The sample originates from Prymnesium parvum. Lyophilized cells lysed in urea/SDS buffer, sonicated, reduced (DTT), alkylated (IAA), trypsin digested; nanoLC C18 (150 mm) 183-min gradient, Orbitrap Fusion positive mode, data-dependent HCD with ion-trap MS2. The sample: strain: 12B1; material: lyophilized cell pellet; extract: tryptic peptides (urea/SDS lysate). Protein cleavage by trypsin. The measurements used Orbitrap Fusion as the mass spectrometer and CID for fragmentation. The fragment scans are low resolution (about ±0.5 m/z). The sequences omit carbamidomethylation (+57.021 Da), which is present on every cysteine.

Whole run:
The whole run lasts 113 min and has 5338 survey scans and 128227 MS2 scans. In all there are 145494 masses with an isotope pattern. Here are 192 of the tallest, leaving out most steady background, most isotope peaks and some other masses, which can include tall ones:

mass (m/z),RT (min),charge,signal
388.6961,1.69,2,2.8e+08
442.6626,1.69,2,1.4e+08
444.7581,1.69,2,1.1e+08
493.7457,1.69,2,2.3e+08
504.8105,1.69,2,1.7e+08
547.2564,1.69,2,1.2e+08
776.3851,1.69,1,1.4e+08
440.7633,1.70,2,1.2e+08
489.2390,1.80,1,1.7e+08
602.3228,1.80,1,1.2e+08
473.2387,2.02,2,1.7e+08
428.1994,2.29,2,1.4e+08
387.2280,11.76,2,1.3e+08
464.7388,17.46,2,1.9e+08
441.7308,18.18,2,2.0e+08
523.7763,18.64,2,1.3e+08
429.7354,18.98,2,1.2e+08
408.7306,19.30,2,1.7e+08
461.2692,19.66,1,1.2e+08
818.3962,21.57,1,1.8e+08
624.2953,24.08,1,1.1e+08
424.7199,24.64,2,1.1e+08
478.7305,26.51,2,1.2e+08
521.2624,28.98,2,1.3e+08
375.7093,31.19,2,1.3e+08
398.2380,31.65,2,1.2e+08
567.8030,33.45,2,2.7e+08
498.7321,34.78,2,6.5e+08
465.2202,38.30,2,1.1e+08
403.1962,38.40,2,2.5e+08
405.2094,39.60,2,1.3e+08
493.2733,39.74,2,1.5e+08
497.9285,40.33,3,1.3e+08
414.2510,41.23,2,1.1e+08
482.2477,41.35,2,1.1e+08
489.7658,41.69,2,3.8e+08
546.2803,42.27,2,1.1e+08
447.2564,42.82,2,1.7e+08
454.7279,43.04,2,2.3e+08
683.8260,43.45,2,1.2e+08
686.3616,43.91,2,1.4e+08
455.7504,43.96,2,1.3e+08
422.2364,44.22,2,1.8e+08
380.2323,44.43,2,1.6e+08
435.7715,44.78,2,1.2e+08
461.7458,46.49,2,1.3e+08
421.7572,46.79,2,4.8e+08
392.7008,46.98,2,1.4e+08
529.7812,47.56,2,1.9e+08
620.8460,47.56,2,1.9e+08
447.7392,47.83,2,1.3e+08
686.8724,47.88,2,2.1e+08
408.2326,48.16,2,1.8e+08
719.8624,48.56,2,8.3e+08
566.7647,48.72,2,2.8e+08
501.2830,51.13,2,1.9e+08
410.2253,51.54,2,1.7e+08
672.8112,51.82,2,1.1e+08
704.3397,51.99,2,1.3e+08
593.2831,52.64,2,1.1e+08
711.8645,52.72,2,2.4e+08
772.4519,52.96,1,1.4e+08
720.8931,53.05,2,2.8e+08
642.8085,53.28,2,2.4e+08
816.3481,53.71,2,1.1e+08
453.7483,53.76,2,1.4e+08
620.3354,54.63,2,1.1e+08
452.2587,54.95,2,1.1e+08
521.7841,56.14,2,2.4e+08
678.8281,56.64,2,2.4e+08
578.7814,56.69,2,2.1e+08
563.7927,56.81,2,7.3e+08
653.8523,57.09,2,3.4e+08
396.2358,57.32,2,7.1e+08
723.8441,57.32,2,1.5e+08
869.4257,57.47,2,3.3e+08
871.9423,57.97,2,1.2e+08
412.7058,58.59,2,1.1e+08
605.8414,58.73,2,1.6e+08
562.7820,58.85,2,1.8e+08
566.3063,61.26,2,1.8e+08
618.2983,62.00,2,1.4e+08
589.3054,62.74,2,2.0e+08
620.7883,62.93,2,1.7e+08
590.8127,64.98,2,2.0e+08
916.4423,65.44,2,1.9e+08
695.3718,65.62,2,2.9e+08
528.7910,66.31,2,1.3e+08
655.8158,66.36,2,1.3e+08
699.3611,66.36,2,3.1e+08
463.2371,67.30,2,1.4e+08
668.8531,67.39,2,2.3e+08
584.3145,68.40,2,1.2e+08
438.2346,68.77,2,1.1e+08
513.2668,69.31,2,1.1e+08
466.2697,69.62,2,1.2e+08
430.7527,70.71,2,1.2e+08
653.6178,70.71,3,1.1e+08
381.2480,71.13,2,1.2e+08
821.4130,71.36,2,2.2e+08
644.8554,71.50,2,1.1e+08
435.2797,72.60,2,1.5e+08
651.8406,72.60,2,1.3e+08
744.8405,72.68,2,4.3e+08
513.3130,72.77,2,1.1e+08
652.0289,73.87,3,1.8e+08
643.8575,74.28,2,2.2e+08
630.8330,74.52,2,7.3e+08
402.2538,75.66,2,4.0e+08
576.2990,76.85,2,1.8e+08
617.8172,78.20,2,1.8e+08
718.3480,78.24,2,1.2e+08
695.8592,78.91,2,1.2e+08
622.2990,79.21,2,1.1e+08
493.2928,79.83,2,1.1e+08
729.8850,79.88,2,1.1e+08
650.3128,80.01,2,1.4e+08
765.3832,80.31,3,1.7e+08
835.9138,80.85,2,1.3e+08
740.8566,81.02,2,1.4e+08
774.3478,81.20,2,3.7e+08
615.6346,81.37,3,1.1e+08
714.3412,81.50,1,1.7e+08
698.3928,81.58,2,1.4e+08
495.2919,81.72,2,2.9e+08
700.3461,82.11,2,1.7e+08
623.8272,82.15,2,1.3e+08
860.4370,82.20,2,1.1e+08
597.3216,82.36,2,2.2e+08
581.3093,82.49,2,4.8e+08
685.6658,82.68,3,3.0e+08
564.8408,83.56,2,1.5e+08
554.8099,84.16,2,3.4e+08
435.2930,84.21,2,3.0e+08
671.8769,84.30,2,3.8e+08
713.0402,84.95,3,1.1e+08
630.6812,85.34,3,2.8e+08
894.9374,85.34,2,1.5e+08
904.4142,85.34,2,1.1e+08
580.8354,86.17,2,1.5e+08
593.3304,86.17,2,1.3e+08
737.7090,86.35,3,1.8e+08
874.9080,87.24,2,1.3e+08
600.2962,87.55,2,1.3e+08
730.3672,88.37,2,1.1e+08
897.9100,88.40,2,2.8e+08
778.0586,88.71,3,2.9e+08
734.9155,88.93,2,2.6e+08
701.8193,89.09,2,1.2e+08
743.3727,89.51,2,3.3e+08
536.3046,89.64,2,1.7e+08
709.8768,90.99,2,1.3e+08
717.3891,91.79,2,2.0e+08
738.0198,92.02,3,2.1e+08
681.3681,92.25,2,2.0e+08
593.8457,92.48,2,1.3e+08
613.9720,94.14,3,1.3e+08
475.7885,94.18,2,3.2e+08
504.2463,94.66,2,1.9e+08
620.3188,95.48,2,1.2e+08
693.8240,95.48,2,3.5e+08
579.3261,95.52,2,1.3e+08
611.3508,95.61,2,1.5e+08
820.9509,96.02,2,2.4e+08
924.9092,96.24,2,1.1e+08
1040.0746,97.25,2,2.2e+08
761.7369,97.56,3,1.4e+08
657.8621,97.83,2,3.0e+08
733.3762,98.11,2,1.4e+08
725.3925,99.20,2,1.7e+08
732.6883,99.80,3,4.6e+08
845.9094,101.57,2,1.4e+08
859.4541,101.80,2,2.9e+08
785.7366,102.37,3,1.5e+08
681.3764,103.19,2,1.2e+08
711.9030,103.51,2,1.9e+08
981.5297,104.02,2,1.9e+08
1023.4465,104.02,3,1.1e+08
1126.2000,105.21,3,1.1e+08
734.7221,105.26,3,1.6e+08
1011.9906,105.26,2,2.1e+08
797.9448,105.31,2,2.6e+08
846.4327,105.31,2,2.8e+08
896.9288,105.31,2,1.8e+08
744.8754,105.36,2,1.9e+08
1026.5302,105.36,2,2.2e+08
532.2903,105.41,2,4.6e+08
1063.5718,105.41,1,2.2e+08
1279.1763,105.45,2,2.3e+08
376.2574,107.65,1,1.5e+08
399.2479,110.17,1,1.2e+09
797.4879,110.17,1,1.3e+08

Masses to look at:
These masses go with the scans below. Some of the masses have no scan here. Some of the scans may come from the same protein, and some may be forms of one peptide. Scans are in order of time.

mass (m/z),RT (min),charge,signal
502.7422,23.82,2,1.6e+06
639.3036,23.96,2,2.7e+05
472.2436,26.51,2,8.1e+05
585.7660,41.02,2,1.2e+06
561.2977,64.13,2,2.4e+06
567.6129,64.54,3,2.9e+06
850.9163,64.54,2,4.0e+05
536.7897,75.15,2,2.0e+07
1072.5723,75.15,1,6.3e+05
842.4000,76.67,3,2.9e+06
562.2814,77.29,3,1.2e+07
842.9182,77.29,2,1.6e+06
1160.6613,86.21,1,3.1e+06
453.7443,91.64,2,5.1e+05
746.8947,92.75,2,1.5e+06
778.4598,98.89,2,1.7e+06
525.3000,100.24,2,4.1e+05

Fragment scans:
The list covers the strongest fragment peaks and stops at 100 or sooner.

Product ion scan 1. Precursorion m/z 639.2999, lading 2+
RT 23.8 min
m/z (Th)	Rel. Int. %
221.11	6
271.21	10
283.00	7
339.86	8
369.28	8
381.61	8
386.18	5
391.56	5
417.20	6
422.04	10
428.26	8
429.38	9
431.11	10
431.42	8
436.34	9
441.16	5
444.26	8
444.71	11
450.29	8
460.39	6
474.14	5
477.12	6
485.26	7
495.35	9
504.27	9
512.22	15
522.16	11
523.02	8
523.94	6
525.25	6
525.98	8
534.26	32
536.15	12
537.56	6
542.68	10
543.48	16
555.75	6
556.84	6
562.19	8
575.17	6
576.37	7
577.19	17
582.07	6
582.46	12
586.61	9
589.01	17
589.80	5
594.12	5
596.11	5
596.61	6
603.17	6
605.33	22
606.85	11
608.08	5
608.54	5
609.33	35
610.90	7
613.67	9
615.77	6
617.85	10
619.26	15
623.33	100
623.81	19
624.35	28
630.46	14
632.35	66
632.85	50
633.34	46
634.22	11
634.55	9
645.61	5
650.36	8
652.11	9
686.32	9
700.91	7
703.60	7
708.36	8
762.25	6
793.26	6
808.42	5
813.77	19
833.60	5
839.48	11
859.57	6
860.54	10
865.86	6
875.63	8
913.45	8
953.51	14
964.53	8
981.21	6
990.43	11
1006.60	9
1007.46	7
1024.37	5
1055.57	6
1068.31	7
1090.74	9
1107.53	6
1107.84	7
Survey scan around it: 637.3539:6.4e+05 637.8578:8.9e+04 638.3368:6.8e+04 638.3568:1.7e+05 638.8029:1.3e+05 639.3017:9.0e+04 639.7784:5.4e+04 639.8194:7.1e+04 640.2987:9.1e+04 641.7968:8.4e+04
Peptide candidates: unassigned

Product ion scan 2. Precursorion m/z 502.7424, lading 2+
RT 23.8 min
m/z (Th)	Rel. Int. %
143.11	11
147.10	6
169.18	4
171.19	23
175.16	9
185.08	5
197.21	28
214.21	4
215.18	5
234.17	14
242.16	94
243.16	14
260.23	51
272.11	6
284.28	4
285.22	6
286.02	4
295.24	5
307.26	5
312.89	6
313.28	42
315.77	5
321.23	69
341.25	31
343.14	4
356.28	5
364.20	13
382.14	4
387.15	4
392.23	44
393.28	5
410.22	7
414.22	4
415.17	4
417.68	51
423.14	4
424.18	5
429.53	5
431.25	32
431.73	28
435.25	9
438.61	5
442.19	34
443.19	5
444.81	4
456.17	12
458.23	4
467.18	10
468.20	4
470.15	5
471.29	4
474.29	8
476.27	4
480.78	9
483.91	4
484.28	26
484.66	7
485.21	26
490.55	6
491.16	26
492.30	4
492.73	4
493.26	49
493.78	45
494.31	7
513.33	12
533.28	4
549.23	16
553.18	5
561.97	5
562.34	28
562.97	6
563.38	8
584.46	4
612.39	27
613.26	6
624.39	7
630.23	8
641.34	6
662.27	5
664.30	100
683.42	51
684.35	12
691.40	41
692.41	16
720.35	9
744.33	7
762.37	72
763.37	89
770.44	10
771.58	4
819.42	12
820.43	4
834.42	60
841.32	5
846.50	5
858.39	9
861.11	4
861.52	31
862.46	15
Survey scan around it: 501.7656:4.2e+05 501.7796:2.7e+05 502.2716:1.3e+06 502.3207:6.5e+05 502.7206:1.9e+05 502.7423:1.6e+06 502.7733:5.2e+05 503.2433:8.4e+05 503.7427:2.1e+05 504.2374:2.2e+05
Peptide candidates:
* GLAVDNAGCK (confidence 99%)
Peak identities: 664.30 y6; 242.16 b3; 763.37 y7; 834.42 y8; 417.68 y8++; 493.26 precursor-H2O++; 313.28 a4; 341.25 b4; 171.19 b2; 549.23 y5; 364.20 y3; 456.17 b5; 143.11 a2; 435.25 y4; 858.39 b9; 624.39 b7-NH3; 147.10 y1; 641.34 b7; 307.26 y2; 214.21 a3

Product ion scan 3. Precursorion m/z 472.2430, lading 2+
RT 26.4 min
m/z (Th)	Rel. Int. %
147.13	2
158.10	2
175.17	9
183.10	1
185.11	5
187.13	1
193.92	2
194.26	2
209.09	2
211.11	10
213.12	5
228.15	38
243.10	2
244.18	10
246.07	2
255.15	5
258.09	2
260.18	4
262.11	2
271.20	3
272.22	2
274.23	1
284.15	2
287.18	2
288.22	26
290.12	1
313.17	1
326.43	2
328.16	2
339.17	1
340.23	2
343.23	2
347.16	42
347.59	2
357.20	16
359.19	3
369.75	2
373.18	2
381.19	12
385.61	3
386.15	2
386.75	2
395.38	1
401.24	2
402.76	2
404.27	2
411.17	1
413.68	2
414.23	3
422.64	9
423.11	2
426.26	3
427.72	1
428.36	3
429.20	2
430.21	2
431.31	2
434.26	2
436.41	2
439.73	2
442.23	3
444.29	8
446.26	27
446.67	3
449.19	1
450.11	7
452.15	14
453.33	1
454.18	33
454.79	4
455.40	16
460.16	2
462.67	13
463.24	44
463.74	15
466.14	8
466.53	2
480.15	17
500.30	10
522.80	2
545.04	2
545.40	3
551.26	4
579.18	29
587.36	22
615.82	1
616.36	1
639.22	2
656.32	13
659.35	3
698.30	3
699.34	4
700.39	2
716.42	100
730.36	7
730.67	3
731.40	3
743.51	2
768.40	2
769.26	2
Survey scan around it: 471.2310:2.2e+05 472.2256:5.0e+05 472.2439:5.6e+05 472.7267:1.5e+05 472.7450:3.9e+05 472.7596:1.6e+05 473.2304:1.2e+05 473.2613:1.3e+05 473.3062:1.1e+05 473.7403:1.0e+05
Peptide candidates:
* VQESPDLR (confidence 99%)
Peak identities: 716.42 y6; 463.24 precursor-H2O++; 228.15 b2; 288.22 y2; 587.36 y5; 357.20 b3; 656.32 b6; 211.11 b2-NH3; 500.30 y4; 422.64 y7++; 175.17 y1; 444.29 b4; 699.34 y6-NH3; 698.30 y6-H2O; 426.26 b4-H2O; 271.20 y2-NH3; 158.10 y1-NH3

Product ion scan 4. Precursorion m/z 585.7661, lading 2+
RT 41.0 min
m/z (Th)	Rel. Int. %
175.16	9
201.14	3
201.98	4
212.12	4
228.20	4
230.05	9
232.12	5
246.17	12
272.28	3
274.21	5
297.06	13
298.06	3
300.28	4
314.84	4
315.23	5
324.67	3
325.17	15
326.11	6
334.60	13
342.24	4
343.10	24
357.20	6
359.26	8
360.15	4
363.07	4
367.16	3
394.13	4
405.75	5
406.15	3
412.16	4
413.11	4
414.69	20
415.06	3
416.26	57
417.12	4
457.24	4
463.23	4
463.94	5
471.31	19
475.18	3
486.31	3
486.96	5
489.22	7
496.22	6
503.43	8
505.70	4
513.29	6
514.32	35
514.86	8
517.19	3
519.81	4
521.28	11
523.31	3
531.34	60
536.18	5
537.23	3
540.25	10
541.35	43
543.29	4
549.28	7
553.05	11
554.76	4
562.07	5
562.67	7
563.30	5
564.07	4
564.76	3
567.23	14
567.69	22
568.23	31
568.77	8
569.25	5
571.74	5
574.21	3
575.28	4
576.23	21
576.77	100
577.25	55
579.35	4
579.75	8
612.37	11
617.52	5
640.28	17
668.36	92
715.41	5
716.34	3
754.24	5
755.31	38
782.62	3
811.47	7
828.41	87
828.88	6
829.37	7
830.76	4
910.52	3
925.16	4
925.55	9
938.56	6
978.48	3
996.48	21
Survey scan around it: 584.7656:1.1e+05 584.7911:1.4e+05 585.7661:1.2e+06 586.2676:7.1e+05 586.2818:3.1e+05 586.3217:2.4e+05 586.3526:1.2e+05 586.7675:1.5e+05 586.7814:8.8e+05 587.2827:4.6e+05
Peptide candidates:
* (+27.99)-NSLCHDGLAR (confidence 90%)
Peak identities: 576.77 precursor-H2O++; 668.36 y6; 828.41 y7; 531.34 y5; 416.26 y4; 755.31 b6; 343.10 b3; 996.48 b9; 414.69 y7++; 471.31 y8++; 640.28 b5; 325.17 b3-H2O; 246.17 y2; 175.16 y1; 230.05 b2; 925.55 b8; 359.26 y3; 514.86 y9++; 513.29 y5-H2O; 315.23 a3; 342.24 y3-NH3; 212.12 b2-H2O; 228.20 y2-H2O; 417.12 y4 isotope; 978.48 b9-H2O; 475.18 a4

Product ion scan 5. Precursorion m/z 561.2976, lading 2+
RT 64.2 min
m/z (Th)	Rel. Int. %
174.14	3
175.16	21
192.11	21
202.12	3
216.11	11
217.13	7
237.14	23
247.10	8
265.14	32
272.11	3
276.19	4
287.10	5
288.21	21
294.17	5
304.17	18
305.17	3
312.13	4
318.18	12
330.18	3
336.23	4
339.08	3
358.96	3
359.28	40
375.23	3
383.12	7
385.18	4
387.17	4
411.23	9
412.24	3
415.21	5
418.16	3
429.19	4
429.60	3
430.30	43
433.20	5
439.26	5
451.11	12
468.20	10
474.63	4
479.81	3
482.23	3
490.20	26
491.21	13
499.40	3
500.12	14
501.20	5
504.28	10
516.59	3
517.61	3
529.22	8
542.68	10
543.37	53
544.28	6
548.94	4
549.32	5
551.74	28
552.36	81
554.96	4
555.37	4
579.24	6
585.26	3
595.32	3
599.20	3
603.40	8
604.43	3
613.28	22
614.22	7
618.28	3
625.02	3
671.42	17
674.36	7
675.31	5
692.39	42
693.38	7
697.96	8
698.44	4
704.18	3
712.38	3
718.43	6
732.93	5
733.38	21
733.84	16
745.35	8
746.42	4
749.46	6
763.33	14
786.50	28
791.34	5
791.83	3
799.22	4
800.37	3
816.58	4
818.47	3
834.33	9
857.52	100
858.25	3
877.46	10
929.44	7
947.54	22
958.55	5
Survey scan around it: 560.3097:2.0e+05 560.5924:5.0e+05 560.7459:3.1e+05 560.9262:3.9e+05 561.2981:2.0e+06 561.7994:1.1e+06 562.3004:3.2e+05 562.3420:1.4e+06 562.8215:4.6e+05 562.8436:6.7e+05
Peptide candidates:
* YTADQLAAIR (confidence 99%)
Peak identities: 857.52 y8; 552.36 precursor-H2O++; 543.37 y5; 430.30 y4; 692.39 b6; 359.28 y3; 265.14 b2; 786.50 y7; 237.14 a2; 947.54 b9; 175.16 y1; 288.21 y2; 671.42 y6; 763.33 b7; 318.18 b3-H2O; 451.11 b4; 834.33 b8; 247.10 b2-H2O; 745.35 b7-H2O; 693.38 b6 isotope; 674.36 b6-H2O; 579.24 b5; 544.28 y5 isotope; 958.55 y9; 433.20 b4-H2O

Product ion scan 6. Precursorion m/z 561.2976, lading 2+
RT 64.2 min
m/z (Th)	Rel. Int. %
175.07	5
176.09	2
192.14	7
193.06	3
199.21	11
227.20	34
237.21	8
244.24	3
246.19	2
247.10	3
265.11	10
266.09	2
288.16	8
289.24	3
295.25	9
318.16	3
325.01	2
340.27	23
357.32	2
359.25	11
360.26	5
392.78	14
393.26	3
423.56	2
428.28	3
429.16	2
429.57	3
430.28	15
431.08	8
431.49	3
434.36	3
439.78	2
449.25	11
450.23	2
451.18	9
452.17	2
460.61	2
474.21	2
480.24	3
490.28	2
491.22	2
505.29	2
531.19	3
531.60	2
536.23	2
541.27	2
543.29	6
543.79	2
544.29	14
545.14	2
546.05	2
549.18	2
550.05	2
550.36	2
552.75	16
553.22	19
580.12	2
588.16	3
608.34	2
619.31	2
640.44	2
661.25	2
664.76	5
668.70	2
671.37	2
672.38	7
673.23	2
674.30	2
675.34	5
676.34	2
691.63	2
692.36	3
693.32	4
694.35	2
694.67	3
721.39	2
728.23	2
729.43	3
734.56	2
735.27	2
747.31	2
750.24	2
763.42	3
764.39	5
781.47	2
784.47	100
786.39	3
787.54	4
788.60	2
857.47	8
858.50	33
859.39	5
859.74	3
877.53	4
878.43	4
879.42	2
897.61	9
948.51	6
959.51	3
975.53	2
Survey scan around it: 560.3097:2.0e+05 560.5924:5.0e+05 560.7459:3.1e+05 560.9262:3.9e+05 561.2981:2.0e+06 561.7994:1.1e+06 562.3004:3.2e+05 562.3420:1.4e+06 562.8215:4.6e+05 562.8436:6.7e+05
The same precursor as scan 5 and at about the same time. Recurring here: scan 5's b7, y1, y2, y3, y4, y5, y7 and y8.
Peptide candidates:
* YTADQLAAIR (confidence 99%)
Peak identities: 430.28 y4; 359.25 y3; 265.11 b2; 451.18 b4; 288.16 y2; 857.47 y8; 237.21 a2; 543.29 y5; 175.07 y1; 675.34 b6-NH3; 763.42 b7; 318.16 b3-H2O; 247.10 b2-H2O; 786.39 y7; 692.36 b6; 676.34 b6-NH3 isotope; 452.17 b4 isotope

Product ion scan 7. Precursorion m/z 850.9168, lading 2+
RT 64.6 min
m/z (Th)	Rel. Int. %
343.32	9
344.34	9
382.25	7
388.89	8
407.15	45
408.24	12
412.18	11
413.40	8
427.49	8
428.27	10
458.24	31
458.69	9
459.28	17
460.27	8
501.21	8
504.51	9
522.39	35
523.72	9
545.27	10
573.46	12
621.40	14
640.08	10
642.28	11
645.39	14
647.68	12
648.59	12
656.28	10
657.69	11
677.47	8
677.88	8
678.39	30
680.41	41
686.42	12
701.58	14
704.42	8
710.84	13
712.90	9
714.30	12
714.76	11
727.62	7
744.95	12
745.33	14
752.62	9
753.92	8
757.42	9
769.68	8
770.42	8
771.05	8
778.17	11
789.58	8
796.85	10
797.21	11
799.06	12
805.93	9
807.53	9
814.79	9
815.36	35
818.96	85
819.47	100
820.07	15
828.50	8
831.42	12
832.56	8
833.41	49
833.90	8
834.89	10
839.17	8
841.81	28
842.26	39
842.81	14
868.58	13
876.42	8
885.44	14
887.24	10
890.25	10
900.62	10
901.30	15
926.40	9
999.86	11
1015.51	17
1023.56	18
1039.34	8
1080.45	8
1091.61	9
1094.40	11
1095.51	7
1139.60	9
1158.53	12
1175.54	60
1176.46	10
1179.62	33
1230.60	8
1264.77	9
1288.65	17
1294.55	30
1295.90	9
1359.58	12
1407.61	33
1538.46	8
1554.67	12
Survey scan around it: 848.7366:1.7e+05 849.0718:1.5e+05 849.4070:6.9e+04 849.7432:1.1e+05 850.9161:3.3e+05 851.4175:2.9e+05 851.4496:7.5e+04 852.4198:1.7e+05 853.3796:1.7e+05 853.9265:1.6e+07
Peptide candidates:
* LVEALCAEHGVDLM(+15.99)K (confidence 99%)
Peak identities: 1175.54 y10; 407.15 y3; 680.41 y12++; 842.26 precursor-H2O++; 815.36 y7; 522.39 y4; 1407.61 b13; 1179.62 b11; 678.39 y6; 1294.55 b12; 1023.56 b9; 1288.65 y11; 1015.51 y9; 621.40 y5; 1554.67 b14; 744.95 y13++; 1158.53 y10-NH3; 1359.58 y12; 686.42 b6; 1176.46 y10 isotope; 757.42 b7; 1080.45 b10

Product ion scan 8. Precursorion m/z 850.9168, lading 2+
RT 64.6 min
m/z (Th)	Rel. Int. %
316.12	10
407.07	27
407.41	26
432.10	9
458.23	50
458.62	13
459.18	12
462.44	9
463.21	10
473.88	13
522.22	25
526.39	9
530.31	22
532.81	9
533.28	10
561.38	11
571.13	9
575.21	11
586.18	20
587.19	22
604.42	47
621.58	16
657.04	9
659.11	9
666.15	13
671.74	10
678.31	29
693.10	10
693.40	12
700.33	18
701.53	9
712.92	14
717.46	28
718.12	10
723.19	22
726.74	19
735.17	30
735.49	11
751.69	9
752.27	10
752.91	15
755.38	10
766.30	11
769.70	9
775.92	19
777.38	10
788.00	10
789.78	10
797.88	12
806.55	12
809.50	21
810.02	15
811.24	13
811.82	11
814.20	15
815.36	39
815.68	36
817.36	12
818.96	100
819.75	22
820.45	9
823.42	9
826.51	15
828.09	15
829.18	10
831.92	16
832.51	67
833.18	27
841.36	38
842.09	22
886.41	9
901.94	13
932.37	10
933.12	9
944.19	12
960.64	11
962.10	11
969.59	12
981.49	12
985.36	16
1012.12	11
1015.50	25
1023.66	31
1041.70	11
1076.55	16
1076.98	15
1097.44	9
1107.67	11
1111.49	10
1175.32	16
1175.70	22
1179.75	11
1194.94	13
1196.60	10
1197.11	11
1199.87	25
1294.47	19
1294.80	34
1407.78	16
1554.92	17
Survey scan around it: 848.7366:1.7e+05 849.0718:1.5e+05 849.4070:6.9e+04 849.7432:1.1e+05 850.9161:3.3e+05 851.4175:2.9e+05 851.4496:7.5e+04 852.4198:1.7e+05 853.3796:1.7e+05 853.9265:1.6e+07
The same precursor as scan 7 and at about the same time. Shared peaks include scan 7's b14, y3, y4, y5, y6, y7, y9 and y10.
Peptide candidates:
* LVEALCAEHGVDLM(+15.99)K (confidence 99%)
Peak identities: 604.42 y5-NH3; 815.36 y7; 1294.80 b12; 1023.66 b9; 678.31 y6; 407.41 y3; 522.22 y4; 1015.50 y9; 842.09 precursor-H2O++; 1175.70 y10; 1554.92 b14; 1407.78 b13; 621.58 y5; 1179.75 b11; 886.41 b8; 526.39 b5

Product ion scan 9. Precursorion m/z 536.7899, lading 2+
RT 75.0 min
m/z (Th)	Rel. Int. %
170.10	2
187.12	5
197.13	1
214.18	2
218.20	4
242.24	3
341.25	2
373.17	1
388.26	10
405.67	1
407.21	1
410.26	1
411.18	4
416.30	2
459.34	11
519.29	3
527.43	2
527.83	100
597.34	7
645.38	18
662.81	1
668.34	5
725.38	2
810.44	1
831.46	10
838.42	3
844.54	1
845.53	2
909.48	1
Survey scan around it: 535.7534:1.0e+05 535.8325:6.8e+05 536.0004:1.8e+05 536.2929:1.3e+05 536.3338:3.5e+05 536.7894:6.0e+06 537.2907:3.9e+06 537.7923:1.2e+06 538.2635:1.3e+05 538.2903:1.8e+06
Peptide candidates:
* QLGEWAGLAK (confidence 99%)
Peak identities: 527.83 precursor-H2O++; 645.38 y6; 459.34 y5; 831.46 y8; 388.26 y4; 597.34 b5-NH3; 668.34 b6-NH3; 411.18 b4-NH3; 218.20 y2; 838.42 b8-NH3; 242.24 b2; 725.38 b7-NH3; 416.30 y8++; 214.18 a2; 909.48 b9-NH3; 410.26 b4-H2O

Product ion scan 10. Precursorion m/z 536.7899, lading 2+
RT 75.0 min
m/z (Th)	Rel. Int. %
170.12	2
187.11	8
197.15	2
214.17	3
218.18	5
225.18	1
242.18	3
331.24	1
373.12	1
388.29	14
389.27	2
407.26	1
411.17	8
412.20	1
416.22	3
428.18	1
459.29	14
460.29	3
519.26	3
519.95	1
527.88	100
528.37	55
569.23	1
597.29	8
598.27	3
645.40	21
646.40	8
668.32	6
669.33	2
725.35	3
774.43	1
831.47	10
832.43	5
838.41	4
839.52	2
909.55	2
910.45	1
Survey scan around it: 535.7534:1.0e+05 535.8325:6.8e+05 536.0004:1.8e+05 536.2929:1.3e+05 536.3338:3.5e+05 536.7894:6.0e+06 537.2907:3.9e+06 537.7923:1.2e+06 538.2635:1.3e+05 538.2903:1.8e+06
The same precursor as scan 9 and at about the same time. Recurring here: scan 9's b2, y2, y4, y5, y6, y8 and y8++.
Peptide candidates:
* QLGEWAGLAK (confidence 99%)
Peak identities: 527.88 precursor-H2O++; 645.40 y6; 459.29 y5; 388.29 y4; 831.47 y8; 411.17 b4-NH3; 597.29 b5-NH3; 646.40 y6 isotope; 668.32 b6-NH3; 218.18 y2; 832.43 y8 isotope; 838.41 b8-NH3; 460.29 y5 isotope; 598.27 b5-NH3 isotope; 242.18 b2; 416.22 y8++; 214.17 a2; 725.35 b7-NH3; 909.55 b9-NH3; 389.27 y4 isotope; 669.33 b6-NH3 isotope; 839.52 b8-NH3 isotope; 225.18 b2-NH3; 331.24 y3; 910.45 b9-NH3 isotope; 412.20 b4-NH3 isotope

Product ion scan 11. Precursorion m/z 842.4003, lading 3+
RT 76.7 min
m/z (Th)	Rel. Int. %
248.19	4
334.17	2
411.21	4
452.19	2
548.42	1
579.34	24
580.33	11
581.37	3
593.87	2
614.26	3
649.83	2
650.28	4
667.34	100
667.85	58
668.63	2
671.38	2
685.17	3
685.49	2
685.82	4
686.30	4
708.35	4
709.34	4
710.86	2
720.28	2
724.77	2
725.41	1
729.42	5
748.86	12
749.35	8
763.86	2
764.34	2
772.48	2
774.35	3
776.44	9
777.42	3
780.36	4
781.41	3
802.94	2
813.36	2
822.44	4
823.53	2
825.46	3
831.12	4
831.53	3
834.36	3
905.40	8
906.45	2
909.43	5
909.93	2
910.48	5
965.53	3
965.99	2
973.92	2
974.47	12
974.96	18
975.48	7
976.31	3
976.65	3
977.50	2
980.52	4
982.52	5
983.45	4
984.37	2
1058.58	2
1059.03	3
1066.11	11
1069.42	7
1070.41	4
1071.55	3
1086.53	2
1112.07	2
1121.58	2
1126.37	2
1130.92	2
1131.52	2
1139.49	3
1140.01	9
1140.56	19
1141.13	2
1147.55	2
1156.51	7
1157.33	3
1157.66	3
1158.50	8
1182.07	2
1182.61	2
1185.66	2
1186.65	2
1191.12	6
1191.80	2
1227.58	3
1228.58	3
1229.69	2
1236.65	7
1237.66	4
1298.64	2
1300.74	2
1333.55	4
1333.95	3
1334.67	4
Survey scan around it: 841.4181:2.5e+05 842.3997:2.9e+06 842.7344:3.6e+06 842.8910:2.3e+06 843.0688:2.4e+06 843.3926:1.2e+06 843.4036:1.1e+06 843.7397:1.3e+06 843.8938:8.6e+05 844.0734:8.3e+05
Peptide candidates:
* ALDKGEAQLCVLASSCNEPAYTK (confidence 99%)
Peak identities: 667.34 b7-H2O; 579.34 y5; 580.33 y5 isotope; 1140.01 b21++; 1156.51 y10; 982.52 y8; 248.19 y2; 708.35 y6; 822.44 y7; 1157.33 y10 isotope; 973.92 b18++; 1185.66 b11; 1086.53 b10; 823.53 y7 isotope; 1186.65 b11 isotope

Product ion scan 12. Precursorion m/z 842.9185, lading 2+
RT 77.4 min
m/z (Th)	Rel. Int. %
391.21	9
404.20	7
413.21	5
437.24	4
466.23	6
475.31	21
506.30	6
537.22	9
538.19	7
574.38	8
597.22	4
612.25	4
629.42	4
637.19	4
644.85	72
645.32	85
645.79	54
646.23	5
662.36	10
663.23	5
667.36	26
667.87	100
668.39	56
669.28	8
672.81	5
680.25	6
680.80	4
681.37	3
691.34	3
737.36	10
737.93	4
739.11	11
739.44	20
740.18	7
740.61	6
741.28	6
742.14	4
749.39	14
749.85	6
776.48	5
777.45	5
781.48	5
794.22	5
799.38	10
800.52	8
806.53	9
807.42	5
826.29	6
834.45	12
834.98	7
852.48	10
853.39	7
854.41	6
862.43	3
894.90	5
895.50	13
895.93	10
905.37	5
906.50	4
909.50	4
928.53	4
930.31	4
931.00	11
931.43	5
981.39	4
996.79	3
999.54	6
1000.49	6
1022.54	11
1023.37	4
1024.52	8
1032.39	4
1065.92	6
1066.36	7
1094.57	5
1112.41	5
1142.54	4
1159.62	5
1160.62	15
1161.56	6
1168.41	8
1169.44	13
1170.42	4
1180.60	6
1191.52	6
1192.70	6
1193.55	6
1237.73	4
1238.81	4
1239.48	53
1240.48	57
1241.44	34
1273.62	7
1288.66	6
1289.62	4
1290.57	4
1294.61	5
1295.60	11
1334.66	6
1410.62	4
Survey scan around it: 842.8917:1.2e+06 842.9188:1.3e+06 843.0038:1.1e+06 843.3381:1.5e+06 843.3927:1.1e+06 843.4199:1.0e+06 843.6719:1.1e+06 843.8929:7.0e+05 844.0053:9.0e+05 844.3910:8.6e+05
Relative to scan 7, this peptide measures about 16.00 Da lighter. The peaks in common include scan 7's b12. Shifted by that mass: scan 7's y3 to 391.21, y4 to 506.30, y6 to 662.36, y7 to 799.38, y9 to 999.54.
Peptide candidates:
* LVEALCAEHGVDLMK (confidence 99%)
Peak identities: 645.32 y6-NH3; 668.39 b6-H2O; 739.44 b7-H2O; 799.38 y7; 662.36 y6; 391.21 y3; 669.28 b6-H2O isotope; 999.54 y9; 506.30 y4; 663.23 y6 isotope; 781.48 y7-H2O; 1294.61 b12; 413.21 b4; 1159.62 y10; 928.53 y8; 1142.54 y10-NH3; 981.39 y9-H2O

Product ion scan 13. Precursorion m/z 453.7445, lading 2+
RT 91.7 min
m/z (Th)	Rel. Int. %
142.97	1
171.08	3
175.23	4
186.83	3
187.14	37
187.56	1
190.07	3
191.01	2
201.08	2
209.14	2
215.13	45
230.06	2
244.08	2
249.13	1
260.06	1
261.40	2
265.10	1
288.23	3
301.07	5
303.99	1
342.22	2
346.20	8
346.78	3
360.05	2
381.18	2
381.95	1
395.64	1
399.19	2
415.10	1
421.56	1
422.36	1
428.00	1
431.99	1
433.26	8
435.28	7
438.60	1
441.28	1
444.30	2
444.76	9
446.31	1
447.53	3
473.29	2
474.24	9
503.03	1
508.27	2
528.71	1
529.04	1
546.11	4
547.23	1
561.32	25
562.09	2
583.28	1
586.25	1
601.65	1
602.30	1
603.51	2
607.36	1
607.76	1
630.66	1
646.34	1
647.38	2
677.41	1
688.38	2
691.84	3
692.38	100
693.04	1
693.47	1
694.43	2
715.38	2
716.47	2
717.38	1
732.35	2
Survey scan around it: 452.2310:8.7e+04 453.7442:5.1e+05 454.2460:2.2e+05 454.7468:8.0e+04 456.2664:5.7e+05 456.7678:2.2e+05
Peptide candidates:
* TLMSWLR (confidence 95%)
Peak identities: 692.38 y5; 215.13 b2; 187.14 a2; 561.32 y4; 474.24 y3; 444.76 precursor-H2O++; 346.20 b3; 433.26 b4; 175.23 y1; 288.23 y2; 346.78 y5++; 732.35 b6

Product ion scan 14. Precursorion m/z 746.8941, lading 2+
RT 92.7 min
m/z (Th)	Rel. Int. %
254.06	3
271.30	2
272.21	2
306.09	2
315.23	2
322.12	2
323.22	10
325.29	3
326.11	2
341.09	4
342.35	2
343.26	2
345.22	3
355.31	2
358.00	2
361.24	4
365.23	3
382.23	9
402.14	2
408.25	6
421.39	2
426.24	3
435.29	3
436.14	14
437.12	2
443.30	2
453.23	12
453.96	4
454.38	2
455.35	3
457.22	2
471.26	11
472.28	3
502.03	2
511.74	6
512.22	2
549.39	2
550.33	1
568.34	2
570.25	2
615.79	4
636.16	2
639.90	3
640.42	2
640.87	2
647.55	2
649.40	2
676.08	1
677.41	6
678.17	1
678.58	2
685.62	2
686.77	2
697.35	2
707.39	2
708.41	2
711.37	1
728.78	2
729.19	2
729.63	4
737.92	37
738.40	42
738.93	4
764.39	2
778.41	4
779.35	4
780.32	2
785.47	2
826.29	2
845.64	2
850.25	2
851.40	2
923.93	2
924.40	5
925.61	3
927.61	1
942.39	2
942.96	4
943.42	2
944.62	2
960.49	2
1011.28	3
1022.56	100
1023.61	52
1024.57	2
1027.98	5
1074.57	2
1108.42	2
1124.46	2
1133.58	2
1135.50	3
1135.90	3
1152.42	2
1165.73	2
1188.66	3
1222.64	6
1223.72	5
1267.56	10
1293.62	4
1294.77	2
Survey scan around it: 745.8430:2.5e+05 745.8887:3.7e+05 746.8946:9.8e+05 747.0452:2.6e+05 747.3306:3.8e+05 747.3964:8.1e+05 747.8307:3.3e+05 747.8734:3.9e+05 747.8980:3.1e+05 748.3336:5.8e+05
Peptide candidates:
* QAASLPFTQFGAVR (confidence 99%)
Peak identities: 1022.56 y9; 1023.61 y9 isotope; 737.92 precursor-H2O++; 453.23 b5-H2O; 471.26 b5; 1222.64 y11; 511.74 y9++; 677.41 y6; 1223.72 y11 isotope; 341.09 b4-NH3; 778.41 y7; 1293.62 y12; 472.28 b5 isotope; 254.06 b3-NH3; 345.22 y3; 568.34 b6; 549.39 y5; 1294.77 y12 isotope

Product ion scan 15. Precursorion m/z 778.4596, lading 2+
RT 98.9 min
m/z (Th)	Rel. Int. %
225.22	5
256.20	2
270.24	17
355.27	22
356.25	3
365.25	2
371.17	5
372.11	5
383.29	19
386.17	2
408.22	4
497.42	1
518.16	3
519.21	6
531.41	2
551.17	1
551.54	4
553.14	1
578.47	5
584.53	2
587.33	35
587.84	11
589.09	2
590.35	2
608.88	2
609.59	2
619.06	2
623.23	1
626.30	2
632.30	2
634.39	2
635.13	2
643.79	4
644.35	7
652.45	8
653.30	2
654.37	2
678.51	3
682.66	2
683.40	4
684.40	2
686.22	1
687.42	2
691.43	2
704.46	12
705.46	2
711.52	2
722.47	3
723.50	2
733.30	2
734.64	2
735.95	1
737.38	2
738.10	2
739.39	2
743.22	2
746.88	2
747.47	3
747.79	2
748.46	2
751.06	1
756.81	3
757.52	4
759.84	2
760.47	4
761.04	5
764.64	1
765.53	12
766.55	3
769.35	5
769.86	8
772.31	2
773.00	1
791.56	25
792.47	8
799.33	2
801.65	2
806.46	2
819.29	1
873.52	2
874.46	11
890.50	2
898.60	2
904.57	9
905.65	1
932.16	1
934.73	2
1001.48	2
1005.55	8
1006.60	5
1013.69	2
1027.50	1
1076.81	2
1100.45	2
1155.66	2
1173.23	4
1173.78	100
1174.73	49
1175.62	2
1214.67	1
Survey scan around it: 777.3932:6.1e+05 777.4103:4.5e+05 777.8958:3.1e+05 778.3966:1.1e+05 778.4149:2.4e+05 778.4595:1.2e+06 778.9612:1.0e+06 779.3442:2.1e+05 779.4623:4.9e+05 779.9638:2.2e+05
Peptide candidates:
* LGVIPATISPYVVAR (confidence 99%)
Peak identities: 1173.78 y11; 1174.73 y11 isotope; 587.33 y11++; 791.56 y7; 355.27 a4; 383.29 b4; 270.24 b3; 704.46 y6; 765.53 b8; 904.57 y8; 652.45 b7; 1005.55 y9; 792.47 y7 isotope; 1006.60 y9 isotope; 551.54 b6; 766.55 b8 isotope; 747.47 b8-H2O; 653.30 b7 isotope; 1155.66 y11-H2O; 634.39 b7-H2O; 705.46 y6 isotope; 905.65 y8 isotope

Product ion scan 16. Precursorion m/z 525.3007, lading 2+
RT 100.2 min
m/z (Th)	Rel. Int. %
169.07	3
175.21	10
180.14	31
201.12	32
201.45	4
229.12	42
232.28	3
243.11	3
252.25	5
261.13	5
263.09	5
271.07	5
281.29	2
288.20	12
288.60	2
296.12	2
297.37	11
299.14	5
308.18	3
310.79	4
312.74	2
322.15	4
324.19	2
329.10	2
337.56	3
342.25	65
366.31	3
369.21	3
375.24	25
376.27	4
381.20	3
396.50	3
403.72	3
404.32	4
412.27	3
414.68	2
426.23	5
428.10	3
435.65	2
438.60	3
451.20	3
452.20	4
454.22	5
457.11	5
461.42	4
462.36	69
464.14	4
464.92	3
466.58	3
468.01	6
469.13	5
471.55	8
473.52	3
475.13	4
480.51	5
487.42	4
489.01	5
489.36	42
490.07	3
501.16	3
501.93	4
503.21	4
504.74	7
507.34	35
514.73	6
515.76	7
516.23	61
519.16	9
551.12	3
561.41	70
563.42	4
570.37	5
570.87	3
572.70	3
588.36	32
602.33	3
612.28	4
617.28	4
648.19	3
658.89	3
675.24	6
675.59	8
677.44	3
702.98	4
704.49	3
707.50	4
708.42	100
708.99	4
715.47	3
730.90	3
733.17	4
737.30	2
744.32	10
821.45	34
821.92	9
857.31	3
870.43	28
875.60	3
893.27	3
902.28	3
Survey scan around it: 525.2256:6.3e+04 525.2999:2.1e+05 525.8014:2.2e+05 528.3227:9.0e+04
Peptide candidates:
* DLLFVSSLR (confidence 99%)
Peak identities: 708.42 y6; 561.41 y5; 462.36 y4; 342.25 b3; 516.23 precursor-H2O++; 229.12 b2; 489.36 b4; 821.45 y7; 201.12 a2; 588.36 b5; 375.24 y3; 288.20 y2; 175.21 y1; 744.32 b7-H2O; 675.59 b6; 570.37 b5-H2O; 376.27 y3 isotope; 875.60 b8; 324.19 b3-H2O

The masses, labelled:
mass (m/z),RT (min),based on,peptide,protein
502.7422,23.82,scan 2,GLAVDNAGCK,DUF202 domain-containing protein (A0AB34JDZ3)
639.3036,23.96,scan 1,unlabelled,-
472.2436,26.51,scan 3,VQESPDLR,3-hydroxyisobutyryl-coenzyme A hydrolase (A0AB34IGK3)
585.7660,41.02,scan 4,(+27.99)-NSLCHDGLAR,40S ribosomal protein S12 (A0AB34J5X5)
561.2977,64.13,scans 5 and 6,YTADQLAAIR,3-hydroxyisobutyryl-coenzyme A hydrolase (A0AB34IGK3)
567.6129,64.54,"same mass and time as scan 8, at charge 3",LVEALCAEHGVDLM(+15.99)K,40S ribosomal protein S12 (A0AB34J5X5)
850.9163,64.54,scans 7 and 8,LVEALCAEHGVDLM(+15.99)K,40S ribosomal protein S12 (A0AB34J5X5)
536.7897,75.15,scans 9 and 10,QLGEWAGLAK,40S ribosomal protein S12 (A0AB34J5X5)
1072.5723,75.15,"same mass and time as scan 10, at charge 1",QLGEWAGLAK,40S ribosomal protein S12 (A0AB34J5X5)
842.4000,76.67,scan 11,ALDKGEAQLCVLASSCNEPAYTK,40S ribosomal protein S12 (A0AB34J5X5)
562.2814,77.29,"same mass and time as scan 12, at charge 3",LVEALCAEHGVDLMK,40S ribosomal protein S12 (A0AB34J5X5)
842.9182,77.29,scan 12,LVEALCAEHGVDLMK,40S ribosomal protein S12 (A0AB34J5X5)
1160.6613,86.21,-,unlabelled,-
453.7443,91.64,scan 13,TLMSWLR,DUF202 domain-containing protein (A0AB34JDZ3)
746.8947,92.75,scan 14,QAASLPFTQFGAVR,Phospholipid scramblase (A0AB34J9T3)
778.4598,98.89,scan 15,LGVIPATISPYVVAR,3-hydroxyisobutyryl-coenzyme A hydrolase (A0AB34IGK3)
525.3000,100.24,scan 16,DLLFVSSLR,DUF202 domain-containing protein (A0AB34JDZ3)

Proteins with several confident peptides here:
- Scans 2, 13 and 16: 3 peptides of DUF202 domain-containing protein (AB1Y20_023188, A0AB34JDZ3). These scans cover residues 21-27, 290-299 and 337-345 of its 431 residues.
- Scans 3, 5, 6 and 15: 3 peptides of 3-hydroxyisobutyryl-coenzyme A hydrolase (AB1Y20_014266, A0AB34IGK3). These scans cover residues 241-248, 402-416 and 494-503 of its 533 residues.
- Scans 4, 7, 8, 9, 10, 11 and 12: 4 peptides of 40S ribosomal protein S12 (AB1Y20_003893, A0AB34J5X5). These scans cover residues 35-44, 52-89 and 95-104 of its 142 residues.